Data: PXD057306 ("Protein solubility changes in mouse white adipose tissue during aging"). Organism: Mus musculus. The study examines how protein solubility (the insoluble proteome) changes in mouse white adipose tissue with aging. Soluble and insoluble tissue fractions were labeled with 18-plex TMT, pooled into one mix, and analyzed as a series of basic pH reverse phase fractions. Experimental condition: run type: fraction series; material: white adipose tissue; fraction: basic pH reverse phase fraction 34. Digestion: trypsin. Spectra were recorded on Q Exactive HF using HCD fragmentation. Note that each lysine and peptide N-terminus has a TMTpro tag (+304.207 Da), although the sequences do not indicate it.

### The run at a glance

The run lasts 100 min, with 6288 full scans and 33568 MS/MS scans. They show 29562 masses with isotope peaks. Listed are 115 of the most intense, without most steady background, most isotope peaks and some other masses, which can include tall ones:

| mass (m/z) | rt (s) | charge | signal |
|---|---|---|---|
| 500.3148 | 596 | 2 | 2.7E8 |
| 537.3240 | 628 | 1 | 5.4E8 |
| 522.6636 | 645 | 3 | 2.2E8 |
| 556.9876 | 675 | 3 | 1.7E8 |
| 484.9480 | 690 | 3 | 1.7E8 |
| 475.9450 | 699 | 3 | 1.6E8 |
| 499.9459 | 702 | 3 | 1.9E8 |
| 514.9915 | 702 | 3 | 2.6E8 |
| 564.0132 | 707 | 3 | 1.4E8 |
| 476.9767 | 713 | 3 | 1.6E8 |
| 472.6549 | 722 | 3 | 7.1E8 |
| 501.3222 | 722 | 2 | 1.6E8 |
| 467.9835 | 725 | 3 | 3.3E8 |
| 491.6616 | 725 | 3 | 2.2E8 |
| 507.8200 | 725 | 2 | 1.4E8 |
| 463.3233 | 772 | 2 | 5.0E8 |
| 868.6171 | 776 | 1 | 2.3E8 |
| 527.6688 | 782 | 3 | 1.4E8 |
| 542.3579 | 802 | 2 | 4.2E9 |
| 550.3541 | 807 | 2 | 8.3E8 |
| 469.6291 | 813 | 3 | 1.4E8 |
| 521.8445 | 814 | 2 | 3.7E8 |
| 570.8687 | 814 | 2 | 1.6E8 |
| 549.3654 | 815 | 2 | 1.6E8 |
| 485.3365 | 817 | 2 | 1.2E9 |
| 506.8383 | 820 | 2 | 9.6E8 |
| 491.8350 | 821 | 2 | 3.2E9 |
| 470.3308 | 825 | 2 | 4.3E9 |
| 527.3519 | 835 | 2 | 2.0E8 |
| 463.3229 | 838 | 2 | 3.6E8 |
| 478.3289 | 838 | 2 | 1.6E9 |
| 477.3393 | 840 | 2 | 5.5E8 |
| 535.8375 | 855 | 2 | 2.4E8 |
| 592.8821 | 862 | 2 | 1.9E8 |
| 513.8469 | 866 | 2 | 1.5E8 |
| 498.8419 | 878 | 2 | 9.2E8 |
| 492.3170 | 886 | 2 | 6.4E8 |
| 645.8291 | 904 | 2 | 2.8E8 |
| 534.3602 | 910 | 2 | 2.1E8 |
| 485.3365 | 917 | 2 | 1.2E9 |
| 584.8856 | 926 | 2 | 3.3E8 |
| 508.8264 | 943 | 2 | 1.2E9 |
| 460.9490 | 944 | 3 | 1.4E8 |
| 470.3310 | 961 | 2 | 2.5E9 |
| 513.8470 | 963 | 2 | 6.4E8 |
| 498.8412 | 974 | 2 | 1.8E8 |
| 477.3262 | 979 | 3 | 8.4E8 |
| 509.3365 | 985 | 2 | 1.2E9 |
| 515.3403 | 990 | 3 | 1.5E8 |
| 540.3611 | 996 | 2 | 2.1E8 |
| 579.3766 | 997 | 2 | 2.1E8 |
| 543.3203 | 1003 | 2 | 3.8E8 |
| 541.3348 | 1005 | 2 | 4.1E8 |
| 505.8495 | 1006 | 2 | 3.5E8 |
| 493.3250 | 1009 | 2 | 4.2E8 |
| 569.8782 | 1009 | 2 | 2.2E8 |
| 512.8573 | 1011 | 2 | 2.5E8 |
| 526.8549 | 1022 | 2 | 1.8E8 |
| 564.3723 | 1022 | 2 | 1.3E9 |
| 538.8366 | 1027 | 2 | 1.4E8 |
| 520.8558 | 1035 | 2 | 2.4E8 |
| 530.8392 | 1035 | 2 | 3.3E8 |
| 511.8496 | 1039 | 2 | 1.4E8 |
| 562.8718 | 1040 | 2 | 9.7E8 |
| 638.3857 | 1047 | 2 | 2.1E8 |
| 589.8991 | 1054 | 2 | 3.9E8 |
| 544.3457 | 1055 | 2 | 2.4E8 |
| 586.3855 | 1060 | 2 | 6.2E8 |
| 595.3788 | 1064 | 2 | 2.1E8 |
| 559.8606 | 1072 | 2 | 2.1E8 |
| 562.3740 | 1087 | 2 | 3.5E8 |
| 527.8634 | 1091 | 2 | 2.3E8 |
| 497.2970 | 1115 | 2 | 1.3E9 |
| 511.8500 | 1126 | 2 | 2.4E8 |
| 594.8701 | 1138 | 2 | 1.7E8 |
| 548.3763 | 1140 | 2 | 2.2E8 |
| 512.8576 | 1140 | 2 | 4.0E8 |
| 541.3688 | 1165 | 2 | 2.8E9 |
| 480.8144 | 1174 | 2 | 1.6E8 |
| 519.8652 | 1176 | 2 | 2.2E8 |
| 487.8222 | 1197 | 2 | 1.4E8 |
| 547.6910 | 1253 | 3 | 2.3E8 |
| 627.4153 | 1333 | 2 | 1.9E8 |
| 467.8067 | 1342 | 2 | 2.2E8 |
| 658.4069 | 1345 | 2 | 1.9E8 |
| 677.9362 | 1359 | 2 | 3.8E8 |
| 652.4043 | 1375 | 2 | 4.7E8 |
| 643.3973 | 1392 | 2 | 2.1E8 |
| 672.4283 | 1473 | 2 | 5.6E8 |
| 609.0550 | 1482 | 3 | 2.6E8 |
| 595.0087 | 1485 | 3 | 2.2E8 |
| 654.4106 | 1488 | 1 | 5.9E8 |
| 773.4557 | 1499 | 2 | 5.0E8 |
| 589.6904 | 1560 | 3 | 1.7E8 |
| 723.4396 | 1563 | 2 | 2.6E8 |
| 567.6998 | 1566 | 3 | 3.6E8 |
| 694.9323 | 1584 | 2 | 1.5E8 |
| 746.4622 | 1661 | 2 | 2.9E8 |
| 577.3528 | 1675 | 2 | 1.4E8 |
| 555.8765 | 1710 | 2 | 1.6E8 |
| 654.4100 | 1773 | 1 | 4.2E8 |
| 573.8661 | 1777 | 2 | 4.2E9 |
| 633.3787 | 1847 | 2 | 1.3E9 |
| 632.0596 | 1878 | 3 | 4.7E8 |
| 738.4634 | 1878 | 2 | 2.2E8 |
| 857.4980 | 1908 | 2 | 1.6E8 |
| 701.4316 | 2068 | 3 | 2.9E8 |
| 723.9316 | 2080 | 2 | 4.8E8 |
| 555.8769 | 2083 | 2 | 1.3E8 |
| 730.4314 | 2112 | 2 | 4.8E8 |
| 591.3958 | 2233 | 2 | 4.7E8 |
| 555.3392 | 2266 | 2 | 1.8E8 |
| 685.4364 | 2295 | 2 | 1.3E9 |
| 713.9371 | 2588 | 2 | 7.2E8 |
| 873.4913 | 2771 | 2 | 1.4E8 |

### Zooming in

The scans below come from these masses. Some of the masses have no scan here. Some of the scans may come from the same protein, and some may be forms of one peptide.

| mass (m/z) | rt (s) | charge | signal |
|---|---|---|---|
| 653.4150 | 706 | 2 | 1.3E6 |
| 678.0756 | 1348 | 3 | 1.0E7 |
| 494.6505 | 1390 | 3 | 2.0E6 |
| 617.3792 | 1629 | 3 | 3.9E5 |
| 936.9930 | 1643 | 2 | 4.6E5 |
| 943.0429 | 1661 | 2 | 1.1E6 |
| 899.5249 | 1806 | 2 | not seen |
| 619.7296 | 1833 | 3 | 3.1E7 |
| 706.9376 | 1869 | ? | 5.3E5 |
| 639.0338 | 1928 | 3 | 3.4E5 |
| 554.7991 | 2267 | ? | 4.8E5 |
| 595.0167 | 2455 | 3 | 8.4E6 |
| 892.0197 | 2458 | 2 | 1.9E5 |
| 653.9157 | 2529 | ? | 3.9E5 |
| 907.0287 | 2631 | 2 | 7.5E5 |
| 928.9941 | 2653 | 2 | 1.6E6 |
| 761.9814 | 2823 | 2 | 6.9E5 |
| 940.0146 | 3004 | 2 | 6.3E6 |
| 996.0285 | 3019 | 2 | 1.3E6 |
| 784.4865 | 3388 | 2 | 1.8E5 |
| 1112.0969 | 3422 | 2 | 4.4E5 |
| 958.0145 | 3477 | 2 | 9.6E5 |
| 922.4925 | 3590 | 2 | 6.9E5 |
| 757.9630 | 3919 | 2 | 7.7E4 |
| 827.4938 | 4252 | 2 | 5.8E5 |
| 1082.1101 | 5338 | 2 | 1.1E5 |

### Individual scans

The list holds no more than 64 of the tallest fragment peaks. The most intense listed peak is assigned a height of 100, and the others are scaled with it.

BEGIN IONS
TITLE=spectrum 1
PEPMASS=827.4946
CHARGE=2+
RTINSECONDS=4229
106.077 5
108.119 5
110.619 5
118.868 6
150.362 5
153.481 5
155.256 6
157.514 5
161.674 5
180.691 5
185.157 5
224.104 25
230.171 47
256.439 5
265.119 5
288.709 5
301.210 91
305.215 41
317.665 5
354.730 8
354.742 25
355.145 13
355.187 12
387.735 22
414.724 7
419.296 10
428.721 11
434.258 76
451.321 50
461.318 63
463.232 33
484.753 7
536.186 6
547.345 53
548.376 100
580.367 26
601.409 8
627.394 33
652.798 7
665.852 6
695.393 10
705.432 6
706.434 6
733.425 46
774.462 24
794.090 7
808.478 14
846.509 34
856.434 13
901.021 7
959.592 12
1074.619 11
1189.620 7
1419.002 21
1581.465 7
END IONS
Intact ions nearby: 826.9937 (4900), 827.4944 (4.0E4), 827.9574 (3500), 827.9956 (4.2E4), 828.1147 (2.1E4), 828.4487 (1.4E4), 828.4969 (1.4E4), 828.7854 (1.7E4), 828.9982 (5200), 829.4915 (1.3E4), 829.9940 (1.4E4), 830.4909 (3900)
Peptide call: ELWIIDEK (99%)
From: Electron transfer flavoprotein-ubiquinone oxidoreductase, mitochondrial (Etfdh, Q921G7)
What each peak is: 305.215 = whole tag; 434.258 = b(1); 451.321 = y(1); 547.345 = b(2); 580.367 = y(2); 695.393 = y(3); 705.432 = a(3); 733.425 = b(3); 808.478 = y(4); 846.509 = b(4); 959.592 = b(5); 1074.619 = b(6)

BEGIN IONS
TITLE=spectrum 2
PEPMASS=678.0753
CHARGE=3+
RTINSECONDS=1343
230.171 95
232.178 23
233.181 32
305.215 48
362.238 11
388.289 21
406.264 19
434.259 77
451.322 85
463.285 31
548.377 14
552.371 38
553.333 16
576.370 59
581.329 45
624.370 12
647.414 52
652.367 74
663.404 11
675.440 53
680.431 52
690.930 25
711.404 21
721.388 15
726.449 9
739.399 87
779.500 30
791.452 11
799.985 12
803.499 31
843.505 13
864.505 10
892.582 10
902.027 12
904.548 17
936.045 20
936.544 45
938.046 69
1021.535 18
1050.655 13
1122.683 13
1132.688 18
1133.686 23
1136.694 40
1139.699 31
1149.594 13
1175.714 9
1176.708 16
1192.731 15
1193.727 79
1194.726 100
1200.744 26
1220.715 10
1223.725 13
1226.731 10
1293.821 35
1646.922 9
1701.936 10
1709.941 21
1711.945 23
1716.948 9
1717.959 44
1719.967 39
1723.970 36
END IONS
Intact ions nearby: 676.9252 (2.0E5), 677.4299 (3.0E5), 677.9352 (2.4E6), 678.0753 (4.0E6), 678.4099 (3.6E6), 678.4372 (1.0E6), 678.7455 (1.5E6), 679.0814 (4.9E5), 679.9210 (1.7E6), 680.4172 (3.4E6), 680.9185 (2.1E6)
Peptide call: EFASPGQQKK (99%)
From: Voltage-gated monoatomic cation channel TMEM109 (Tmem109, Q3UBX0)
What each peak is: 305.215 = whole tag; 406.264 = a(1); 434.259 = b(1); 451.322 = y(1); 553.333 = a(2); 581.329 = b(2); 624.370 = a(3); 647.414 = y(6)²⁺; 652.367 = b(3); 690.930 = y(7)²⁺; 711.404 = a(4); 721.388 = b(4)-H2O; 726.449 = y(8)²⁺; 739.399 = b(4); 791.452 = b(9)²⁺; 799.985 = y(9)²⁺; 843.505 = PGQQK internal; 1021.535 = b(7); 1149.594 = b(8); 1293.821 = y(6)
Probable second peptide in the scan: GTLVQTK [z=2] - 463.285 = b(2); 552.371 = y(2); 576.370 = b(3); 675.440 = b(4); 680.431 = y(3); 779.500 = y(4); 803.499 = b(5); 892.582 = y(5); 904.548 = b(6)

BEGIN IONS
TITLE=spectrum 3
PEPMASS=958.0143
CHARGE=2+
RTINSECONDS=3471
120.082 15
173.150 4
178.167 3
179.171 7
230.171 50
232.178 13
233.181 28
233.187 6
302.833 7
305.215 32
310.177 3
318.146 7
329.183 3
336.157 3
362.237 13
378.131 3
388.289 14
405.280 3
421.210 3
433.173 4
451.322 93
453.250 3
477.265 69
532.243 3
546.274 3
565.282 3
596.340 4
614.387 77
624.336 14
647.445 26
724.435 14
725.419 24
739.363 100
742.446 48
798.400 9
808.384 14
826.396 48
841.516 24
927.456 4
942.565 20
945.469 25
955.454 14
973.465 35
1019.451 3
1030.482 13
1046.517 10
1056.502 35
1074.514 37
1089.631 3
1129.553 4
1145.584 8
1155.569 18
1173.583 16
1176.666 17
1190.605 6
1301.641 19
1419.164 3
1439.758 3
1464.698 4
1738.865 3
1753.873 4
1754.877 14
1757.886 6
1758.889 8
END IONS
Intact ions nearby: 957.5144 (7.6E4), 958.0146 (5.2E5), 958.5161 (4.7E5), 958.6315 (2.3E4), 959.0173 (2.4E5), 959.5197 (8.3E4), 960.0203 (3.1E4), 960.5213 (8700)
Peptide call: GDFDSFTVQYK (99%)
From: Tenascin XB (Tnxb, A0A5F8MPH8)
What each peak is: 120.082 = immonium F; 305.215 = whole tag; 318.146 = SFT-H2O internal; 329.183 = TVQ internal; 336.157 = SFT internal; 362.237 = b(1); 378.131 = DFD internal; 451.322 = y(1); 477.265 = b(2); 596.340 = a(3); 614.387 = y(2); 624.336 = b(3); 724.435 = y(3)-H2O; 725.419 = y(3)-NH3; 739.363 = b(4); 742.446 = y(3); 798.400 = a(5); 808.384 = b(5)-H2O; 826.396 = b(5); 841.516 = y(4); 942.565 = y(5); 945.469 = a(6); 955.454 = b(6)-H2O; 973.465 = b(6); 1046.517 = a(7); 1056.502 = b(7)-H2O; 1074.514 = b(7); 1089.631 = y(6); 1145.584 = a(8); 1155.569 = b(8)-H2O; 1173.583 = b(8); 1176.666 = y(7); 1301.641 = b(9); 1464.698 = b(10)

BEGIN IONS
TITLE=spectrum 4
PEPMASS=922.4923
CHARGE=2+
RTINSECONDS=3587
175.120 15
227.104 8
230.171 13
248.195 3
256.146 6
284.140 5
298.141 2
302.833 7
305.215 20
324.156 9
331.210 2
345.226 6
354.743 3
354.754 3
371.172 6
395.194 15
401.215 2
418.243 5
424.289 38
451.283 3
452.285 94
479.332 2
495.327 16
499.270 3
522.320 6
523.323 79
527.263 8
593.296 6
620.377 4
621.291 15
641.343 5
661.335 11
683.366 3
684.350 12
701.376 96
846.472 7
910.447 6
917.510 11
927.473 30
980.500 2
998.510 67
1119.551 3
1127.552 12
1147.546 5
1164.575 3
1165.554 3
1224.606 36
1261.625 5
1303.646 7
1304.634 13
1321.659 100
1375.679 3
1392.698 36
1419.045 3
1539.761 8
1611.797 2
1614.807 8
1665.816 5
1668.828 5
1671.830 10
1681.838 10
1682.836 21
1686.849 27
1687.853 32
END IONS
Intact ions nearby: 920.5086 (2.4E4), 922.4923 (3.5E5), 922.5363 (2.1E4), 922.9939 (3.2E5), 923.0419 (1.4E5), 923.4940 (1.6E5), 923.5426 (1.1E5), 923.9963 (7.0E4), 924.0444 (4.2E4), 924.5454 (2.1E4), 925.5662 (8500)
Peptide call: FAPPEAPEPWSGVR (99%)
From: Carboxylic ester hydrolase (Ces2g, E9PV38) (or a close relative)
What each peak is: 175.120 = y(1); 227.104 = PE internal; 256.146 = PW-CO internal; 284.140 = PW internal; 298.141 = PEA internal; 305.215 = whole tag; 324.156 = PPE internal; 331.210 = y(3); 371.172 = PWS internal; 395.194 = APPE internal; 401.215 = y(4)-NH3; 418.243 = y(4); 424.289 = a(1); 452.285 = b(1); 495.327 = a(2); 523.323 = b(2); 527.263 = PWSGV internal; 620.377 = b(3); 621.291 = PPEAPE internal; 661.335 = y(12)²⁺; 683.366 = y(6)-H2O; 684.350 = y(6)-NH3; 701.376 = y(6); 846.472 = b(5); 910.447 = y(8)-NH3; 917.510 = b(6); 927.473 = y(8); 980.500 = y(9)-H2O; 998.510 = y(9); 1127.552 = y(10); 1224.606 = y(11); 1303.646 = y(12)-H2O; 1304.634 = y(12)-NH3; 1321.659 = y(12); 1375.679 = y(13)-NH3; 1392.698 = y(13)

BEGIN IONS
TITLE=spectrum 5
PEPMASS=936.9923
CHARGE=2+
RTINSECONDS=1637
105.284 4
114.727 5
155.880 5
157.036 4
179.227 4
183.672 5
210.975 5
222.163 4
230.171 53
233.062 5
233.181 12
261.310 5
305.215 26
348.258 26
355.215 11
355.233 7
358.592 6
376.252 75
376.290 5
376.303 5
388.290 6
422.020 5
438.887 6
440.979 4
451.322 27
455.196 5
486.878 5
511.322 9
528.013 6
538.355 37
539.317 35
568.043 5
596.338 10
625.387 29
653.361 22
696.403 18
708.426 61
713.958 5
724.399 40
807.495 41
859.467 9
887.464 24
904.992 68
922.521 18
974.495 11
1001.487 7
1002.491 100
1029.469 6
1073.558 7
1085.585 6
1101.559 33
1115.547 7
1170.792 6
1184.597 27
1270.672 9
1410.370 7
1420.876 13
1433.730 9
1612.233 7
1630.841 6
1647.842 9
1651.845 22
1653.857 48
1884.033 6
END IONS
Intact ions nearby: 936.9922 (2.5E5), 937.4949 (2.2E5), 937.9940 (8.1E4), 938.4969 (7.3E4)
Peptide call: AYGGAYDVM(+15.99)SSK (99%)
From: Propionyl-CoA carboxylase beta chain, mitochondrial (Pccb, Q99MN9)
What each peak is: 305.215 = whole tag; 348.258 = a(1); 376.252 = b(1); 451.322 = y(1); 511.322 = a(2); 538.355 = y(2); 539.317 = b(2); 596.338 = b(3); 625.387 = y(3); 653.361 = b(4); 696.403 = a(5); 708.426 = y(4)-CH4SO; 724.399 = b(5); 807.495 = y(5)-CH4SO; 859.467 = a(6); 887.464 = b(6); 904.992 = p-CH4SO²⁺; 922.521 = y(6)-CH4SO; 974.495 = a(7); 1002.491 = b(7); 1073.558 = a(8); 1085.585 = y(7)-CH4SO; 1101.559 = b(8); 1184.597 = b(9)-CH4SO; 1270.672 = y(10)-CH4SO; 1433.730 = y(11)-CH4SO

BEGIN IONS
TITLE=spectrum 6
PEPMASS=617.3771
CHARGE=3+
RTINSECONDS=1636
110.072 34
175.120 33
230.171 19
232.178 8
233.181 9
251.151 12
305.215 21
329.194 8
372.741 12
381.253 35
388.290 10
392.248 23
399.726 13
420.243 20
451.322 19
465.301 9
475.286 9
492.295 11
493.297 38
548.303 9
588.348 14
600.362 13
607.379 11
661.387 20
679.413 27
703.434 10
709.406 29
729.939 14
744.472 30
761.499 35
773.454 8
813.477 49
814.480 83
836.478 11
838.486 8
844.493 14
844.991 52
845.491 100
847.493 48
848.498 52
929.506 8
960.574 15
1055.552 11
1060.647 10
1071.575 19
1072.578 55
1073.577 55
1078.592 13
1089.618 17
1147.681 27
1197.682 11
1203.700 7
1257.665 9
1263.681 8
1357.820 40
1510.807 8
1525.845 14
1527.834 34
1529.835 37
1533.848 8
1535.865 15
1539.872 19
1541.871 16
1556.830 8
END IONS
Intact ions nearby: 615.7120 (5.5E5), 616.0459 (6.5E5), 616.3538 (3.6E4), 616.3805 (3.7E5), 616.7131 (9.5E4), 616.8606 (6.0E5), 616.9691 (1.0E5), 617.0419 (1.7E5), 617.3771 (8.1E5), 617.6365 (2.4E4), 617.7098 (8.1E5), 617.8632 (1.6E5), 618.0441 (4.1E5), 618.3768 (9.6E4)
Peptide call: STPISGLEPGRK (99%)
From: Tenascin XB (Tnxb, A0A5F8MPH8)
What each peak is: 305.215 = whole tag; 372.741 = y(4)-NH3²⁺; 381.253 = y(4)²⁺; 392.248 = b(1); 451.322 = y(1); 465.301 = a(2); 475.286 = b(2)-H2O; 493.297 = b(2); 679.413 = y(10)²⁺; 703.434 = b(4); 729.939 = y(11)²⁺; 744.472 = y(4)-NH3; 761.499 = y(4); 847.493 = b(6); 960.574 = b(7); 1060.647 = y(7); 1089.618 = b(8); 1147.681 = y(8); 1357.820 = y(10)

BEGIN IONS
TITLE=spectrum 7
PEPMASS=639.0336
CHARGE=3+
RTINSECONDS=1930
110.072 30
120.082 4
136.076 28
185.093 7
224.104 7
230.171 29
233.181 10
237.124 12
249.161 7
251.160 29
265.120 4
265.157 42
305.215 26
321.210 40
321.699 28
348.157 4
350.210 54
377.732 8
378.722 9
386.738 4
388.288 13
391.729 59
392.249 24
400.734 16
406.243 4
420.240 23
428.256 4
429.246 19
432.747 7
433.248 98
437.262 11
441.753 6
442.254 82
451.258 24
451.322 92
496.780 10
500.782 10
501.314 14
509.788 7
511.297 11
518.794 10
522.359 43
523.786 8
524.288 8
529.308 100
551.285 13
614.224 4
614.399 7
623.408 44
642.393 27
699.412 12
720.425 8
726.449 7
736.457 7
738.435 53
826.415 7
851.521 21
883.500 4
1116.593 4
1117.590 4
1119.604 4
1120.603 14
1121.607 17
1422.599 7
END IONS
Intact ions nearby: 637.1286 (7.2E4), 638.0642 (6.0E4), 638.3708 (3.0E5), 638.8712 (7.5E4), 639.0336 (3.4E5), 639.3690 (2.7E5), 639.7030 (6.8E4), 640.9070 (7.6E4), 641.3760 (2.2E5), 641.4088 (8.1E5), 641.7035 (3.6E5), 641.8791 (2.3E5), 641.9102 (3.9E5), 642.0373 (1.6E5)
Peptide call: SHLGTTYLDTAK (99%)
From: Integrator complex subunit 6 (Ints6, Q6PCM2)
What each peak is: 110.072 = immonium H; 136.076 = immonium Y; 237.124 = TY-CO internal; 265.120 = TY internal; 265.157 = b(2)²⁺; 305.215 = whole tag; 321.699 = b(3)²⁺; 350.210 = b(4)²⁺; 391.729 = b(5)-H2O²⁺; 392.249 = b(1); 400.734 = b(5)²⁺; 442.254 = b(6)-H2O²⁺; 451.258 = b(6)²⁺; 451.322 = y(1); 501.314 = a(2); 511.297 = b(2)-H2O; 522.359 = y(2); 523.786 = b(7)-H2O²⁺; 524.288 = b(7)-H2O²⁺ M+1; 529.308 = b(2); 614.399 = a(3); 623.408 = y(3); 642.393 = b(3); 699.412 = b(4); 720.425 = y(4)-H2O; 738.435 = y(4); 851.521 = y(5); 883.500 = b(6)-H2O

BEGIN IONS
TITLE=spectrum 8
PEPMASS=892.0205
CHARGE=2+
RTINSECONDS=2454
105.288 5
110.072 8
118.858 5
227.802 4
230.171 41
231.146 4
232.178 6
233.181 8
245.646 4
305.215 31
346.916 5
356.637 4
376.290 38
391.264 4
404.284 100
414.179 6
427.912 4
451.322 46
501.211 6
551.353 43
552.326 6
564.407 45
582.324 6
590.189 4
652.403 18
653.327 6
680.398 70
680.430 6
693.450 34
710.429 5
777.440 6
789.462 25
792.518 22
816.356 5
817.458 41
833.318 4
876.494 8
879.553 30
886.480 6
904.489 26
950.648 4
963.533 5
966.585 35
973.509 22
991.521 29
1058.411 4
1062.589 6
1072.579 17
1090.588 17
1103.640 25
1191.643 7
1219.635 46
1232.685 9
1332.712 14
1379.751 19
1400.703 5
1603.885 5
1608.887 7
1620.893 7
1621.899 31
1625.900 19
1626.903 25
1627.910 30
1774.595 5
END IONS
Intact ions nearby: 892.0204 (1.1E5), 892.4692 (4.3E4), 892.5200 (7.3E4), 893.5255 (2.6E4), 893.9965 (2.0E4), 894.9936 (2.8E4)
Peptide call: VFEHSSVELK (99%)
From: S-formylglutathione hydrolase (Esd, Q9R0P3)
What each peak is: 110.072 = immonium H; 305.215 = whole tag; 376.290 = a(1); 404.284 = b(1); 414.179 = FEH internal; 451.322 = y(1); 501.211 = FEHS internal; 551.353 = b(2); 552.326 = y(7)²⁺; 564.407 = y(2); 652.403 = a(3); 680.398 = b(3); 693.450 = y(3); 789.462 = a(4); 792.518 = y(4); 817.458 = b(4); 876.494 = a(5); 879.553 = y(5); 886.480 = b(5)-H2O; 904.489 = b(5); 963.533 = a(6); 966.585 = y(6); 973.509 = b(6)-H2O; 991.521 = b(6); 1062.589 = a(7); 1072.579 = b(7)-H2O; 1090.588 = b(7); 1103.640 = y(7); 1191.643 = a(8); 1219.635 = b(8); 1232.685 = y(8); 1332.712 = b(9); 1379.751 = y(9)

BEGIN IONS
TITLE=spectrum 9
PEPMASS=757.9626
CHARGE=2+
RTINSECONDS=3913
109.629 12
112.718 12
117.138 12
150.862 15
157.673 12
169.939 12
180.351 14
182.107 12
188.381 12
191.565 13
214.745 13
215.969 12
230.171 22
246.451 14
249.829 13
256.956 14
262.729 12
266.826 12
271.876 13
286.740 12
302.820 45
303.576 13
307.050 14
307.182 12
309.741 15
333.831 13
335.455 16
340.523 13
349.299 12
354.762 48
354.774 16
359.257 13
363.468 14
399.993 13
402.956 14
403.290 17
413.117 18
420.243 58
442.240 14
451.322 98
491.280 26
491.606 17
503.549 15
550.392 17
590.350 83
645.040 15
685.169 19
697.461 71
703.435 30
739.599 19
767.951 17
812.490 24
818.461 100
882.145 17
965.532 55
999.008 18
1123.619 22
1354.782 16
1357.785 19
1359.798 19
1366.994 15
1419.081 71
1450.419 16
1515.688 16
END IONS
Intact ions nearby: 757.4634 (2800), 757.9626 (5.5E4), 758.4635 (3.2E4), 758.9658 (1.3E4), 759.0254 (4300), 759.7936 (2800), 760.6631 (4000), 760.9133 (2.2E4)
Peptide call: DAVLDFVK (99%)
From: DISP complex protein LRCH3 (Lrch3, Q8BVU0)
What each peak is: 420.243 = b(1); 451.322 = y(1); 491.280 = b(2); 550.392 = y(2); 590.350 = b(3); 697.461 = y(3); 703.435 = b(4); 812.490 = y(4); 818.461 = b(5); 965.532 = b(6)

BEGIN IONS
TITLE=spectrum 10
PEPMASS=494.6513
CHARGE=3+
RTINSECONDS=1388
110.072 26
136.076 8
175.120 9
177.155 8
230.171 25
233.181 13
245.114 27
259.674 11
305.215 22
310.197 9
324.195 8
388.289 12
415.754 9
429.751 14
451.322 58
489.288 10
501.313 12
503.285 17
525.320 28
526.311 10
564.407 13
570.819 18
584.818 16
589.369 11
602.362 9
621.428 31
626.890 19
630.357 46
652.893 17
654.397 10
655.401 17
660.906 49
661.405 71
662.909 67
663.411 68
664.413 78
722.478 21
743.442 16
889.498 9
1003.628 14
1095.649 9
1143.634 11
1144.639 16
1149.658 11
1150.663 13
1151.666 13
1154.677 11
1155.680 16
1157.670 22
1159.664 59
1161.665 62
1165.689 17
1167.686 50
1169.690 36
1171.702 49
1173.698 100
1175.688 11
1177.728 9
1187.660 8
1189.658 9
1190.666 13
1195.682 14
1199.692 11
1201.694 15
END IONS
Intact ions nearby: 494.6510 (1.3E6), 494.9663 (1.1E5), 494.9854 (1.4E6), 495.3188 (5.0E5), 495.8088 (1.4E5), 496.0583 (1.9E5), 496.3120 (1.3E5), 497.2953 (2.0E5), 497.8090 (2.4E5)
Peptide call: GRELTGLK (90%)
From: Lamin-B1 (Lmnb1, P14733)
What each peak is: 259.674 = b(2)²⁺; 305.215 = whole tag; 324.195 = b(3)²⁺; 451.322 = y(1); 501.313 = b(2)-NH3; 564.407 = y(2); 621.428 = y(3); 630.357 = b(3)-NH3; 722.478 = y(4); 743.442 = b(4)-NH3

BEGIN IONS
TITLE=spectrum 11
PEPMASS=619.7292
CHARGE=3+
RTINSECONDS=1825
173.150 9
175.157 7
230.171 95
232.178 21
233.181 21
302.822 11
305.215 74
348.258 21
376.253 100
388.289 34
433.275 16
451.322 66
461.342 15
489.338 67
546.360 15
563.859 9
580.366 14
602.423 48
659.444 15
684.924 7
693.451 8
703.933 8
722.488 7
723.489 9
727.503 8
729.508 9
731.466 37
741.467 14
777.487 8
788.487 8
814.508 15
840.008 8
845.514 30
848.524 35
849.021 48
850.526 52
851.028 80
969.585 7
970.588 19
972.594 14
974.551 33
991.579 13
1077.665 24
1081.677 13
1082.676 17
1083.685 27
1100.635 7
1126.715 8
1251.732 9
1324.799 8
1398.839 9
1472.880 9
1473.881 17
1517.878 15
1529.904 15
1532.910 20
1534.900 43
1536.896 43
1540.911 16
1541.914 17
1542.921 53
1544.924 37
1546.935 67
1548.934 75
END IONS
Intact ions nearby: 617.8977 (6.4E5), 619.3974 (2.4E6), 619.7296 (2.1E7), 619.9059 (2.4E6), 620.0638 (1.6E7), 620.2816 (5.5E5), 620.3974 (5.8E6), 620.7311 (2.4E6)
Peptide call: ALLENEKK (99%)
From: Moesin (Msn, P26041)
What each peak is: 305.215 = whole tag; 348.258 = a(1); 376.253 = b(1); 451.322 = y(1); 461.342 = a(2); 489.338 = b(2); 563.859 = y(4)²⁺; 602.423 = b(3); 684.924 = y(6)²⁺; 703.933 = b(7)²⁺; 731.466 = b(4); 741.467 = y(7)²⁺; 845.514 = b(5); 974.551 = b(6); 1126.715 = y(4)

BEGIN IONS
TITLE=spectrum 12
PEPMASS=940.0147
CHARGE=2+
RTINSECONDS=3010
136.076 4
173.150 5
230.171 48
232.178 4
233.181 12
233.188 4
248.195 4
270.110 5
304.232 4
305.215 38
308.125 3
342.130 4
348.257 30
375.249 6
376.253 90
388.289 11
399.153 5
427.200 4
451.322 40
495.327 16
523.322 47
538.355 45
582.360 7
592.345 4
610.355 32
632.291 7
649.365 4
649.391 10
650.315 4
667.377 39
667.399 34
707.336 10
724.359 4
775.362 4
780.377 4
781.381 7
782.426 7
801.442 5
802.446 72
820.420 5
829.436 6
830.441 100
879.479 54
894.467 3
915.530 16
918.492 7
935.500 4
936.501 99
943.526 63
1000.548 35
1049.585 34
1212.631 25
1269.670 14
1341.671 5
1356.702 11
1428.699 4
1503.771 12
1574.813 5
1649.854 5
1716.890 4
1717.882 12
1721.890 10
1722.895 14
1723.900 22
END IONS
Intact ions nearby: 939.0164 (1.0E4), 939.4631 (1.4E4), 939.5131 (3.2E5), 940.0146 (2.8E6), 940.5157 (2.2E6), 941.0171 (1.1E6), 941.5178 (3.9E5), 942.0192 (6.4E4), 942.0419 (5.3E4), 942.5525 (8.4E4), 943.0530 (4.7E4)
Peptide call: AFSGYLGPDESK (99%)
From: S-formylglutathione hydrolase (Esd, Q9R0P3)
What each peak is: 136.076 = immonium Y; 270.110 = GPD internal; 305.215 = whole tag; 308.125 = SGY internal; 342.130 = PDE internal; 348.257 = a(1); 376.253 = b(1); 399.153 = GPDE internal; 451.322 = y(1); 495.327 = a(2); 523.322 = b(2); 538.355 = y(2); 582.360 = a(3); 592.345 = b(3)-H2O; 610.355 = b(3); 649.365 = b(4)-H2O; 649.391 = y(3)-H2O; 667.377 = b(4); 667.399 = y(3); 782.426 = y(4); 802.446 = a(5); 830.441 = b(5); 879.479 = y(5); 915.530 = a(6); 918.492 = y(6)-H2O; 936.501 = y(6); 943.526 = b(6); 1000.548 = b(7); 1049.585 = y(7); 1212.631 = b(9); 1269.670 = y(9); 1341.671 = b(10); 1356.702 = y(10); 1428.699 = b(11); 1503.771 = y(11)

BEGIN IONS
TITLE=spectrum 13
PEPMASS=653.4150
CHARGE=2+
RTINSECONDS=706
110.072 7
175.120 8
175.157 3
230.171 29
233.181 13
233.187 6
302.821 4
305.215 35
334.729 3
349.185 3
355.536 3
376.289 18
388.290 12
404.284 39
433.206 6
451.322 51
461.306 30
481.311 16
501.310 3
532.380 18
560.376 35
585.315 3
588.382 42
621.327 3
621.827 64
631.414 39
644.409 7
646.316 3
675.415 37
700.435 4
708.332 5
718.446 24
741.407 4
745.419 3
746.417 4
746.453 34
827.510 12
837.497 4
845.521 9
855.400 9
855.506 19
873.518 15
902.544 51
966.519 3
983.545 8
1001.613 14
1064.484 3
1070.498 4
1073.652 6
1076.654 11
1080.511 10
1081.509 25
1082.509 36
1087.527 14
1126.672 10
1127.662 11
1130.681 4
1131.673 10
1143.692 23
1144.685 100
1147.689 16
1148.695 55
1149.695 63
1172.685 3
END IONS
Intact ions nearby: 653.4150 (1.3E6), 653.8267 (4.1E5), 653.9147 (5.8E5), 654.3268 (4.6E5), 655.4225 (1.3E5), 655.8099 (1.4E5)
Peptide call: VGVASHK (99%)
From: Protein S100-A8 (S100a8, P27005)
What each peak is: 110.072 = immonium H; 305.215 = whole tag; 376.289 = a(1); 404.284 = b(1); 451.322 = y(1); 461.306 = b(2); 532.380 = a(3); 560.376 = b(3); 588.382 = y(2); 631.414 = b(4); 644.409 = p-H2O²⁺; 675.415 = y(3); 700.435 = b(5)-H2O; 718.446 = b(5); 746.453 = y(4); 827.510 = y(5)-H2O; 837.497 = b(6)-H2O; 845.521 = y(5); 855.506 = b(6); 902.544 = y(6)

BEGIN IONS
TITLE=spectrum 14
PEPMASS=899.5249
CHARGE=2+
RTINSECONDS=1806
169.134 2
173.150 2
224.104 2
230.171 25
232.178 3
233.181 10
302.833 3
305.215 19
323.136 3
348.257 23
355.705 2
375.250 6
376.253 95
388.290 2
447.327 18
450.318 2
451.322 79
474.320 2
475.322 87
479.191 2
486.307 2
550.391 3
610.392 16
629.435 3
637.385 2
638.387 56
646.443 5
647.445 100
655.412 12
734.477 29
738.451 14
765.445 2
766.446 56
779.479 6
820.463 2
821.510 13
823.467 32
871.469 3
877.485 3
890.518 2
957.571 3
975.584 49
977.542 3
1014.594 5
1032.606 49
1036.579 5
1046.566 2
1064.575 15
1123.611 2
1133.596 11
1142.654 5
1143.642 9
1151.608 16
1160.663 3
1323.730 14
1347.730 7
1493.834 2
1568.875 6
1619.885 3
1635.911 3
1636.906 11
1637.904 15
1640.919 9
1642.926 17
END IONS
Peptide call: AVYQGPGSSPVK (99%)
From: Catechol O-methyltransferase (Comt, O88587)
What each peak is: 305.215 = whole tag; 348.257 = a(1); 376.253 = b(1); 447.327 = a(2); 451.322 = y(1); 475.322 = b(2); 550.391 = y(2); 610.392 = a(3); 629.435 = y(3)-H2O; 638.387 = b(3); 647.445 = y(3); 734.477 = y(4); 738.451 = a(4); 766.446 = b(4); 821.510 = y(5); 823.467 = b(5); 890.518 = p-H2O²⁺; 957.571 = y(7)-H2O; 975.584 = y(7); 977.542 = b(7); 1014.594 = y(8)-H2O; 1032.606 = y(8); 1036.579 = a(8); 1046.566 = b(8)-H2O; 1064.575 = b(8); 1123.611 = a(9); 1133.596 = b(9)-H2O; 1142.654 = y(9)-H2O; 1143.642 = y(9)-NH3; 1151.608 = b(9); 1160.663 = y(9); 1323.730 = y(10); 1347.730 = b(11)

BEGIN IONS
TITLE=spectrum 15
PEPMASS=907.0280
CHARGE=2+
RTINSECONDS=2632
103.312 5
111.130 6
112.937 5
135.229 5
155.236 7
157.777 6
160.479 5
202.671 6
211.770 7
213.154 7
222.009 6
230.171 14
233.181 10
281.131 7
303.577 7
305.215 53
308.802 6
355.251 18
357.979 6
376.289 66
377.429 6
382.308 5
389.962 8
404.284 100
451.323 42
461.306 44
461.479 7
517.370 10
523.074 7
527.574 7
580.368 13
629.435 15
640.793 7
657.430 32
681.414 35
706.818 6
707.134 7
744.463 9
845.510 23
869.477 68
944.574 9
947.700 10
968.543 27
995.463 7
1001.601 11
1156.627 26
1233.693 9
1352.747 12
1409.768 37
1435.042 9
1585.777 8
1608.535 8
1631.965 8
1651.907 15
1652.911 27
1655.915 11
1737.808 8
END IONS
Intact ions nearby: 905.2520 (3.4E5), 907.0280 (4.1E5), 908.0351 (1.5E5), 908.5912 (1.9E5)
Peptide call: VGPVSTVGMTEK (99%)
From: Tenascin XB (Tnxb, A0A5F8MPH8)
What each peak is: 305.215 = whole tag; 376.289 = a(1); 404.284 = b(1); 451.323 = y(1); 461.306 = b(2); 580.368 = y(2); 629.435 = a(4); 657.430 = b(4); 681.414 = y(3); 744.463 = b(5); 845.510 = b(6); 869.477 = y(5); 944.574 = b(7); 968.543 = y(6); 1001.601 = b(8); 1156.627 = y(8); 1233.693 = b(10); 1352.747 = y(10); 1409.768 = y(11)

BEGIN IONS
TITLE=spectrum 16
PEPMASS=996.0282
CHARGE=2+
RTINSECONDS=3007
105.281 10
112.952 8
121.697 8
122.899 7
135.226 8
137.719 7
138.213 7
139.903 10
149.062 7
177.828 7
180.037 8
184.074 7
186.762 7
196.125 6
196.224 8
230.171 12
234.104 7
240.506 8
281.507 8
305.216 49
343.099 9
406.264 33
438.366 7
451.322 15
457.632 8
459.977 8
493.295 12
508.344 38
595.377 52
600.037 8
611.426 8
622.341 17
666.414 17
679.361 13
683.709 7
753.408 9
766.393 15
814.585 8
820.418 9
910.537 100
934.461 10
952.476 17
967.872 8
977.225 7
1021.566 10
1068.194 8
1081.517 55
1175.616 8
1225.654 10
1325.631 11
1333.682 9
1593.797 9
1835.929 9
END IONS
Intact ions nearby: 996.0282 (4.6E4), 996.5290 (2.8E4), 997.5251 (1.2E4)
Peptide call: TSEGSWEPFASGK (99%)
From: Transthyretin (Ttr, P07309)
What each peak is: 305.216 = whole tag; 406.264 = b(1); 451.322 = y(1); 493.295 = b(2); 508.344 = y(2); 595.377 = y(3); 622.341 = b(3); 666.414 = y(4); 679.361 = b(4); 766.393 = b(5); 910.537 = y(6); 934.461 = b(6)-H2O; 952.476 = b(6); 1021.566 = y(7)-H2O; 1081.517 = b(7); 1225.654 = y(8); 1325.631 = b(9)

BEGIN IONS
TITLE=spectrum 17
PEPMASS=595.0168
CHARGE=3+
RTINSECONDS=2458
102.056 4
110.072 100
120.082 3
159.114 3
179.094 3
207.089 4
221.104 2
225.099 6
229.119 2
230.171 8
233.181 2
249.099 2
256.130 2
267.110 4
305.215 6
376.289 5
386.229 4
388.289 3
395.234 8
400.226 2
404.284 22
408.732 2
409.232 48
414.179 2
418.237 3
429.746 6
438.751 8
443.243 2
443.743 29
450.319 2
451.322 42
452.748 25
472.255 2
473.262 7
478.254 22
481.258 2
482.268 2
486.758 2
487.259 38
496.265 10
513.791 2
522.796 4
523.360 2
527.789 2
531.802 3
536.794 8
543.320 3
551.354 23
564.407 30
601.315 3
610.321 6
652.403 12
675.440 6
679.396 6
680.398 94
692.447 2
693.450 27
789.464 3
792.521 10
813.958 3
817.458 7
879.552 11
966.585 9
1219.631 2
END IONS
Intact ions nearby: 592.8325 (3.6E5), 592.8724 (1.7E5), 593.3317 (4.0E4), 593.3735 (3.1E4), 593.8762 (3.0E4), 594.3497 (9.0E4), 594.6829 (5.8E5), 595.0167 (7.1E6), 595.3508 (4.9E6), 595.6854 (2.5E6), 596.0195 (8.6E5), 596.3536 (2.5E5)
Same neutral mass as scan 8, in a different charge state and at about the same time. Recurring here: scan 8's b(4), b(8), y(1), y(2), y(3), y(4), y(5) and y(6).
Peptide call: VFEHSSVELK (99%)
From: S-formylglutathione hydrolase (Esd, Q9R0P3)
What each peak is: 102.056 = immonium E; 110.072 = immonium H; 120.082 = immonium F; 207.089 = HS-H2O internal; 225.099 = HS internal; 229.119 = VE internal; 249.099 = EH-H2O internal; 267.110 = EH internal; 305.215 = whole tag; 376.289 = a(1); 400.226 = b(4)-H2O²⁺; 404.284 = b(1); 409.232 = b(4)²⁺; 414.179 = FEH internal; 443.743 = b(5)-H2O²⁺; 451.322 = y(1); 452.748 = b(5)²⁺; 487.259 = b(6)-H2O²⁺; 496.265 = b(6)²⁺; 523.360 = a(2); 536.794 = b(7)-H2O²⁺; 543.320 = y(7)-H2O²⁺; 551.354 = b(2); 564.407 = y(2); 601.315 = b(8)-H2O²⁺; 610.321 = b(8)²⁺; 652.403 = a(3); 675.440 = y(3)-H2O; 680.398 = b(3); 693.450 = y(3); 789.464 = a(4); 792.521 = y(4); 817.458 = b(4); 879.552 = y(5); 966.585 = y(6); 1219.631 = b(8)

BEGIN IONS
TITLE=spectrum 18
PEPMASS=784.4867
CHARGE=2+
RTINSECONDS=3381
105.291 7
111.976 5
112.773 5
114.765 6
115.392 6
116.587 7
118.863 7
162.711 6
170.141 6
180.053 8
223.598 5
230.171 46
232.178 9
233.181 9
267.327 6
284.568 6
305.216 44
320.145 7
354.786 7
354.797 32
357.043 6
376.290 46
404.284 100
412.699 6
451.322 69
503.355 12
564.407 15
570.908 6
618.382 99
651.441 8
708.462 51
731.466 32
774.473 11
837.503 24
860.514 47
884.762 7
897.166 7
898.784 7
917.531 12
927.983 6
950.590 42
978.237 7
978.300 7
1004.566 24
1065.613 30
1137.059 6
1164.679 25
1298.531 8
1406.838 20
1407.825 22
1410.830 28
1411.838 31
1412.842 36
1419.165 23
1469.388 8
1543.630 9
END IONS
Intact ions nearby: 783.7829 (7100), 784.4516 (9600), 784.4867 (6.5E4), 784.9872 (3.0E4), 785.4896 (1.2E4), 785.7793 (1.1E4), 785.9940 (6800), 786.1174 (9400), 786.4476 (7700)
Peptide call: VVDLEGSLK (99%)
From: Leucine-rich repeat-containing protein 47 (Lrrc47, Q505F5)
What each peak is: 305.216 = whole tag; 376.290 = a(1); 404.284 = b(1); 451.322 = y(1); 503.355 = b(2); 564.407 = y(2); 618.382 = b(3); 651.441 = y(3); 708.462 = y(4); 731.466 = b(4); 837.503 = y(5); 860.514 = b(5); 917.531 = b(6); 950.590 = y(6); 1004.566 = b(7); 1065.613 = y(7); 1164.679 = y(8)

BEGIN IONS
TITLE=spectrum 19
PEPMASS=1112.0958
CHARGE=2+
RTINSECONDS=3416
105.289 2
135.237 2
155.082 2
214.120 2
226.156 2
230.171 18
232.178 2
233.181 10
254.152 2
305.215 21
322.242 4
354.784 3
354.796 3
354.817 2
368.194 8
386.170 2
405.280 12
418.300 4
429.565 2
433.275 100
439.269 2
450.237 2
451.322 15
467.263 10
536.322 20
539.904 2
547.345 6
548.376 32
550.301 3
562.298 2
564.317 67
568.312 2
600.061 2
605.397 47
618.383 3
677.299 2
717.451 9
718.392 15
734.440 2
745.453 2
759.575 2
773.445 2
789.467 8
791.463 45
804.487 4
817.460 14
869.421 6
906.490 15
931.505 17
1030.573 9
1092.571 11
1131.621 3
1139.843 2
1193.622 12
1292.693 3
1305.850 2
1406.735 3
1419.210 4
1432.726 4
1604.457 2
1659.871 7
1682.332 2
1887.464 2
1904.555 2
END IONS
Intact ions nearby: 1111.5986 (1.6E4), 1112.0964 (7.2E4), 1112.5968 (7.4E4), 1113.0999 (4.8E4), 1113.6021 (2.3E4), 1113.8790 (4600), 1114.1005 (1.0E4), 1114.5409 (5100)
Peptide call: QMPGVNVTWDGEGPK (99%)
From: Pyruvate dehydrogenase protein X component, mitochondrial (Pdhx, Q8BKZ9)
What each peak is: 155.082 = PG internal; 214.120 = VN internal; 254.152 = PGV internal; 305.215 = whole tag; 368.194 = PGVN internal; 405.280 = a(1); 433.275 = b(1); 451.322 = y(1); 467.263 = PGVNV internal; 536.322 = a(2); 548.376 = y(2); 564.317 = b(2); 568.312 = PGVNVT internal; 605.397 = y(3); 718.392 = b(4); 734.440 = y(4); 773.445 = y(5)-H2O; 789.467 = a(5); 791.463 = y(5); 817.460 = b(5); 906.490 = y(6); 931.505 = b(6); 1030.573 = b(7); 1092.571 = y(7); 1131.621 = b(8); 1193.622 = y(8); 1292.693 = y(9); 1406.735 = y(10); 1432.726 = b(10); 1659.871 = y(13)

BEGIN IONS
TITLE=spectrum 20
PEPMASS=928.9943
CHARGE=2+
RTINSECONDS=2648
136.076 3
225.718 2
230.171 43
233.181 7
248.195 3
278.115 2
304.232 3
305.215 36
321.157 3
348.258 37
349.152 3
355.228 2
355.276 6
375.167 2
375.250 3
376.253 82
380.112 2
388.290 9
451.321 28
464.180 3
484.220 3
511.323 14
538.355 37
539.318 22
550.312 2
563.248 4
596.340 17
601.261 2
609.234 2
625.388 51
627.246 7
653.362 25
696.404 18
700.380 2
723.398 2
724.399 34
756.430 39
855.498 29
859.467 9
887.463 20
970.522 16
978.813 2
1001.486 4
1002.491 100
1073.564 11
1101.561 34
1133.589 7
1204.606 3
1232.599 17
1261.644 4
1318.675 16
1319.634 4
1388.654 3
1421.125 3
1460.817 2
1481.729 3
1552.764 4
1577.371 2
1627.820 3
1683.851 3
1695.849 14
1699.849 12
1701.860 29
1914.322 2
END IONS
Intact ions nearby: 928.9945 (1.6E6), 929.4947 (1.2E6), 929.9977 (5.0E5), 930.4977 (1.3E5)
Against scan 5, this peptide measures about 16.00 Da lighter. Recurring here: scan 5's b(4), b(5), b(6), b(7), b(8), y(1), y(2) and y(3).
Peptide call: AYGGAYDVMSSK (99%)
From: Propionyl-CoA carboxylase beta chain, mitochondrial (Pccb, Q99MN9)
What each peak is: 136.076 = immonium Y; 278.115 = YGG internal; 305.215 = whole tag; 348.258 = a(1); 349.152 = YGGA internal; 376.253 = b(1); 451.321 = y(1); 511.323 = a(2); 538.355 = y(2); 539.318 = b(2); 596.340 = b(3); 625.388 = y(3); 653.362 = b(4); 696.404 = a(5); 724.399 = b(5); 756.430 = y(4); 855.498 = y(5); 859.467 = a(6); 887.463 = b(6); 970.522 = y(6); 1002.491 = b(7); 1073.564 = a(8); 1101.561 = b(8); 1133.589 = y(7); 1204.606 = a(9); 1232.599 = b(9); 1261.644 = y(9); 1318.675 = y(10); 1319.634 = b(10); 1388.654 = b(11)-H2O; 1481.729 = y(11)

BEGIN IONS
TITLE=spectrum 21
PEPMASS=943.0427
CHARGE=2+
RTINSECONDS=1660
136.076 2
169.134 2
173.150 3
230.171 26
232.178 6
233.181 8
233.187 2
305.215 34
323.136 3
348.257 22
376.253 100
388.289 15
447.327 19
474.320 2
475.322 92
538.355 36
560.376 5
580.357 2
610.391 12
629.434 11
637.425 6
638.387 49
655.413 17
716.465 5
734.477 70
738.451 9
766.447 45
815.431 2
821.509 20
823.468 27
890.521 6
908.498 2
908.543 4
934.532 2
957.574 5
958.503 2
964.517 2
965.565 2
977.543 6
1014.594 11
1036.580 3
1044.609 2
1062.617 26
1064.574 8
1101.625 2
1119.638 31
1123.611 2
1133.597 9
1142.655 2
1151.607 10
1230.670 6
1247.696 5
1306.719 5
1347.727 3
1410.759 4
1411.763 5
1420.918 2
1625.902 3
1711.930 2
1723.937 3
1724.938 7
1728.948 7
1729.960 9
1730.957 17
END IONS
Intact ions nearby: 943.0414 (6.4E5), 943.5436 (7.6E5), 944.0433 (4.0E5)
Against scan 14, the neutral mass is about 87.04 Da heavier. Shared peaks include that scan's b(2), b(3), b(4), b(5), b(7), b(8), b(9) and b(11). Shifted by that mass: scan 14's y(1) to 538.355 (y(2) here), y(2) to 637.425 (y(3) here), y(3) to 734.477 (y(4) here), y(4) to 821.509 (y(5) here), y(5) to 908.543 (y(6) here).
Peptide call: AVYQGPGSSPVKS (99%)
From: Catechol O-methyltransferase (Comt, O88587)
What each peak is: 136.076 = immonium Y; 305.215 = whole tag; 348.257 = a(1); 376.253 = b(1); 447.327 = a(2); 475.322 = b(2); 538.355 = y(2); 610.391 = a(3); 629.434 = PVK internal; 637.425 = y(3); 638.387 = b(3); 716.465 = y(4)-H2O; 734.477 = y(4); 738.451 = a(4); 766.447 = b(4); 821.509 = y(5); 823.468 = b(5); 890.521 = b(12)²⁺; 908.543 = y(6); 934.532 = p-NH3²⁺; 965.565 = y(7); 977.543 = b(7); 1036.580 = a(8); 1044.609 = y(8)-H2O; 1062.617 = y(8); 1064.574 = b(8); 1101.625 = y(9)-H2O; 1119.638 = y(9); 1123.611 = a(9); 1133.597 = b(9)-H2O; 1151.607 = b(9); 1230.670 = y(10)-NH3; 1247.696 = y(10); 1347.727 = b(11); 1410.759 = y(11); 1411.763 = y(11) M+1

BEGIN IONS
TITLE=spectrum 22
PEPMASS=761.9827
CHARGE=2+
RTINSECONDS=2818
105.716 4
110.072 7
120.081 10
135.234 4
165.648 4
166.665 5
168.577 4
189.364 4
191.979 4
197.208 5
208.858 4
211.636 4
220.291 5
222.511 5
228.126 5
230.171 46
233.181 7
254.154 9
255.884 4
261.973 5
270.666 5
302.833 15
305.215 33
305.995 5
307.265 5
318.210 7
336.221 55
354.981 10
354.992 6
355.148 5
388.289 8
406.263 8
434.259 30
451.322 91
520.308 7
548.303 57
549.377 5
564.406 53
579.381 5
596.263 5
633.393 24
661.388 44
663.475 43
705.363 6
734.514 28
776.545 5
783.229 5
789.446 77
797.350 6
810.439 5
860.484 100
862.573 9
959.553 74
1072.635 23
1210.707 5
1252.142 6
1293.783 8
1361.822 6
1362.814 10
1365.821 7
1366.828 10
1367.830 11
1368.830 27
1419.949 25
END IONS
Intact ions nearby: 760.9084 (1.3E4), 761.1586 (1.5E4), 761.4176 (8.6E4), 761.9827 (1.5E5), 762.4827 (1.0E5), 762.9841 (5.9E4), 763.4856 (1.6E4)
Peptide call: ENLQAVLK (99%)
From: Carboxylic ester hydrolase (Ces2g, E9PV38)
What each peak is: 305.215 = whole tag; 406.263 = a(1); 434.259 = b(1); 451.322 = y(1); 520.308 = a(2); 548.303 = b(2); 564.406 = y(2); 633.393 = a(3); 661.388 = b(3); 663.475 = y(3); 734.514 = y(4); 789.446 = b(4); 860.484 = b(5); 862.573 = y(5); 959.553 = b(6); 1072.635 = b(7)

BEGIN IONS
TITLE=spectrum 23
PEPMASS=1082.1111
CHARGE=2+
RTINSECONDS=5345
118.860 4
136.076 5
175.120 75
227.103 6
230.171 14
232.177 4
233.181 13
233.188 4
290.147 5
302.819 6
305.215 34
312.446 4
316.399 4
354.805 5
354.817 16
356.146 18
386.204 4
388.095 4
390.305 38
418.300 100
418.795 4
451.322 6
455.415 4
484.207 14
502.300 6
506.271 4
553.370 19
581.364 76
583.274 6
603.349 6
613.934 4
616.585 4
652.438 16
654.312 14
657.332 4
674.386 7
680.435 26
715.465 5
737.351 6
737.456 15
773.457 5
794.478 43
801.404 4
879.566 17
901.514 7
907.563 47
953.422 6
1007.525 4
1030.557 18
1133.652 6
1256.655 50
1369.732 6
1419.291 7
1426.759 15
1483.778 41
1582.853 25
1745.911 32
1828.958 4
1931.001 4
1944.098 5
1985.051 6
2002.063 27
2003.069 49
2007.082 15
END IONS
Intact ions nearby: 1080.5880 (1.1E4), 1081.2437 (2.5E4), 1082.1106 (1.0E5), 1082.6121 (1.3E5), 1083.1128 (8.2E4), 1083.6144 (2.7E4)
Peptide call: LYVGGLPEEQVATVLDR (99%)
From: Agrin (Agrn, M0QWP1)
What each peak is: 136.076 = immonium Y; 175.120 = y(1); 227.103 = PE internal; 290.147 = y(2); 305.215 = whole tag; 356.146 = PEE internal; 386.204 = y(3)-NH3; 390.305 = a(1); 418.300 = b(1); 484.207 = PEEQ internal; 502.300 = y(4); 553.370 = a(2); 581.364 = b(2); 583.274 = PEEQV internal; 603.349 = y(5); 652.438 = a(3); 654.312 = PEEQVA internal; 674.386 = y(6); 680.435 = b(3); 737.456 = b(4); 773.457 = y(7); 794.478 = b(5); 879.566 = a(6); 901.514 = y(8); 907.563 = b(6); 1030.557 = y(9); 1133.652 = b(8); 1256.655 = y(11); 1369.732 = y(12); 1426.759 = y(13); 1483.778 = y(14); 1582.853 = y(15); 1745.911 = y(16)

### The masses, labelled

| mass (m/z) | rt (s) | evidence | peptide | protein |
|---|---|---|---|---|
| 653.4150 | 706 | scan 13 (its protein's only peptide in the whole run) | VGVASHK | S100a8 (rests on one peptide) |
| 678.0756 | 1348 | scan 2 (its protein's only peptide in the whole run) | EFASPGQQKK | Tmem109 (rests on one peptide) |
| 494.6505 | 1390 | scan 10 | GRELTGLK | Lmnb1 |
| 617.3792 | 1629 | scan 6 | STPISGLEPGRK | Tnxb |
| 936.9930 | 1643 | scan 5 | AYGGAYDVM(+15.99)SSK | Pccb |
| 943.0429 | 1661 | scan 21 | AVYQGPGSSPVKS | Comt |
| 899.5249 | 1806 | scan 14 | AVYQGPGSSPVK | Comt |
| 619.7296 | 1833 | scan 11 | ALLENEKK | Msn |
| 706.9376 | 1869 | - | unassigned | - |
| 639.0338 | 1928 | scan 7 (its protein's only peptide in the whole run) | SHLGTTYLDTAK | Ints6 (rests on one peptide) |
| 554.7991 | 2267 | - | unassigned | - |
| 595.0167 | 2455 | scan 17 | VFEHSSVELK | Esd |
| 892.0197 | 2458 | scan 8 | VFEHSSVELK | Esd |
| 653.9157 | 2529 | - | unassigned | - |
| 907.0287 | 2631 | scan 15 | VGPVSTVGMTEK | Tnxb |
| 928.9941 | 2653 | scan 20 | AYGGAYDVMSSK | Pccb |
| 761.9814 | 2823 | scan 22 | ENLQAVLK | Ces2g |
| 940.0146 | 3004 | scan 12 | AFSGYLGPDESK | Esd |
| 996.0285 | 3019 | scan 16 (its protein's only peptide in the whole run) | TSEGSWEPFASGK | Ttr (rests on one peptide) |
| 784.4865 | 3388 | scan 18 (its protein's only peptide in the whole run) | VVDLEGSLK | Lrrc47 (rests on one peptide) |
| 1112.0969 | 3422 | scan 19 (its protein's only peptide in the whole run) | QMPGVNVTWDGEGPK | Pdhx (rests on one peptide) |
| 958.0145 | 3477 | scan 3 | GDFDSFTVQYK | Tnxb |
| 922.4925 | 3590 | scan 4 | FAPPEAPEPWSGVR | Ces2g (or a close relative) |
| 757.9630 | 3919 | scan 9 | DAVLDFVK | Lrch3 |
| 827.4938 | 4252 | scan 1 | ELWIIDEK | Etfdh |
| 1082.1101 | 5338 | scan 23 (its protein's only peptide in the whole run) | LYVGGLPEEQVATVLDR | Agrn (rests on one peptide) |

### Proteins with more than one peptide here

- Scans 3, 6 and 15: 3 peptides of Tenascin XB (Tnxb, A0A5F8MPH8). These scans cover residues 1342-1353, 1728-1738 and 3144-3155 of its 4356 residues.
- Scans 4 and 22: 2 peptides of Carboxylic ester hydrolase (Ces2g, E9PV38). These scans cover residues 75-88 and 367-374 of its 560 residues. 1 of the peptides could also come from a close relative.
- Scans 8, 12 and 17: 2 peptides of S-formylglutathione hydrolase (Esd, Q9R0P3). These scans cover residues 18-27 and 187-198 of its 282 residues.
- Scans 14 and 21: 2 peptides of Catechol O-methyltransferase (Comt, O88587). These scans cover residues 253-265 of its 265 residues.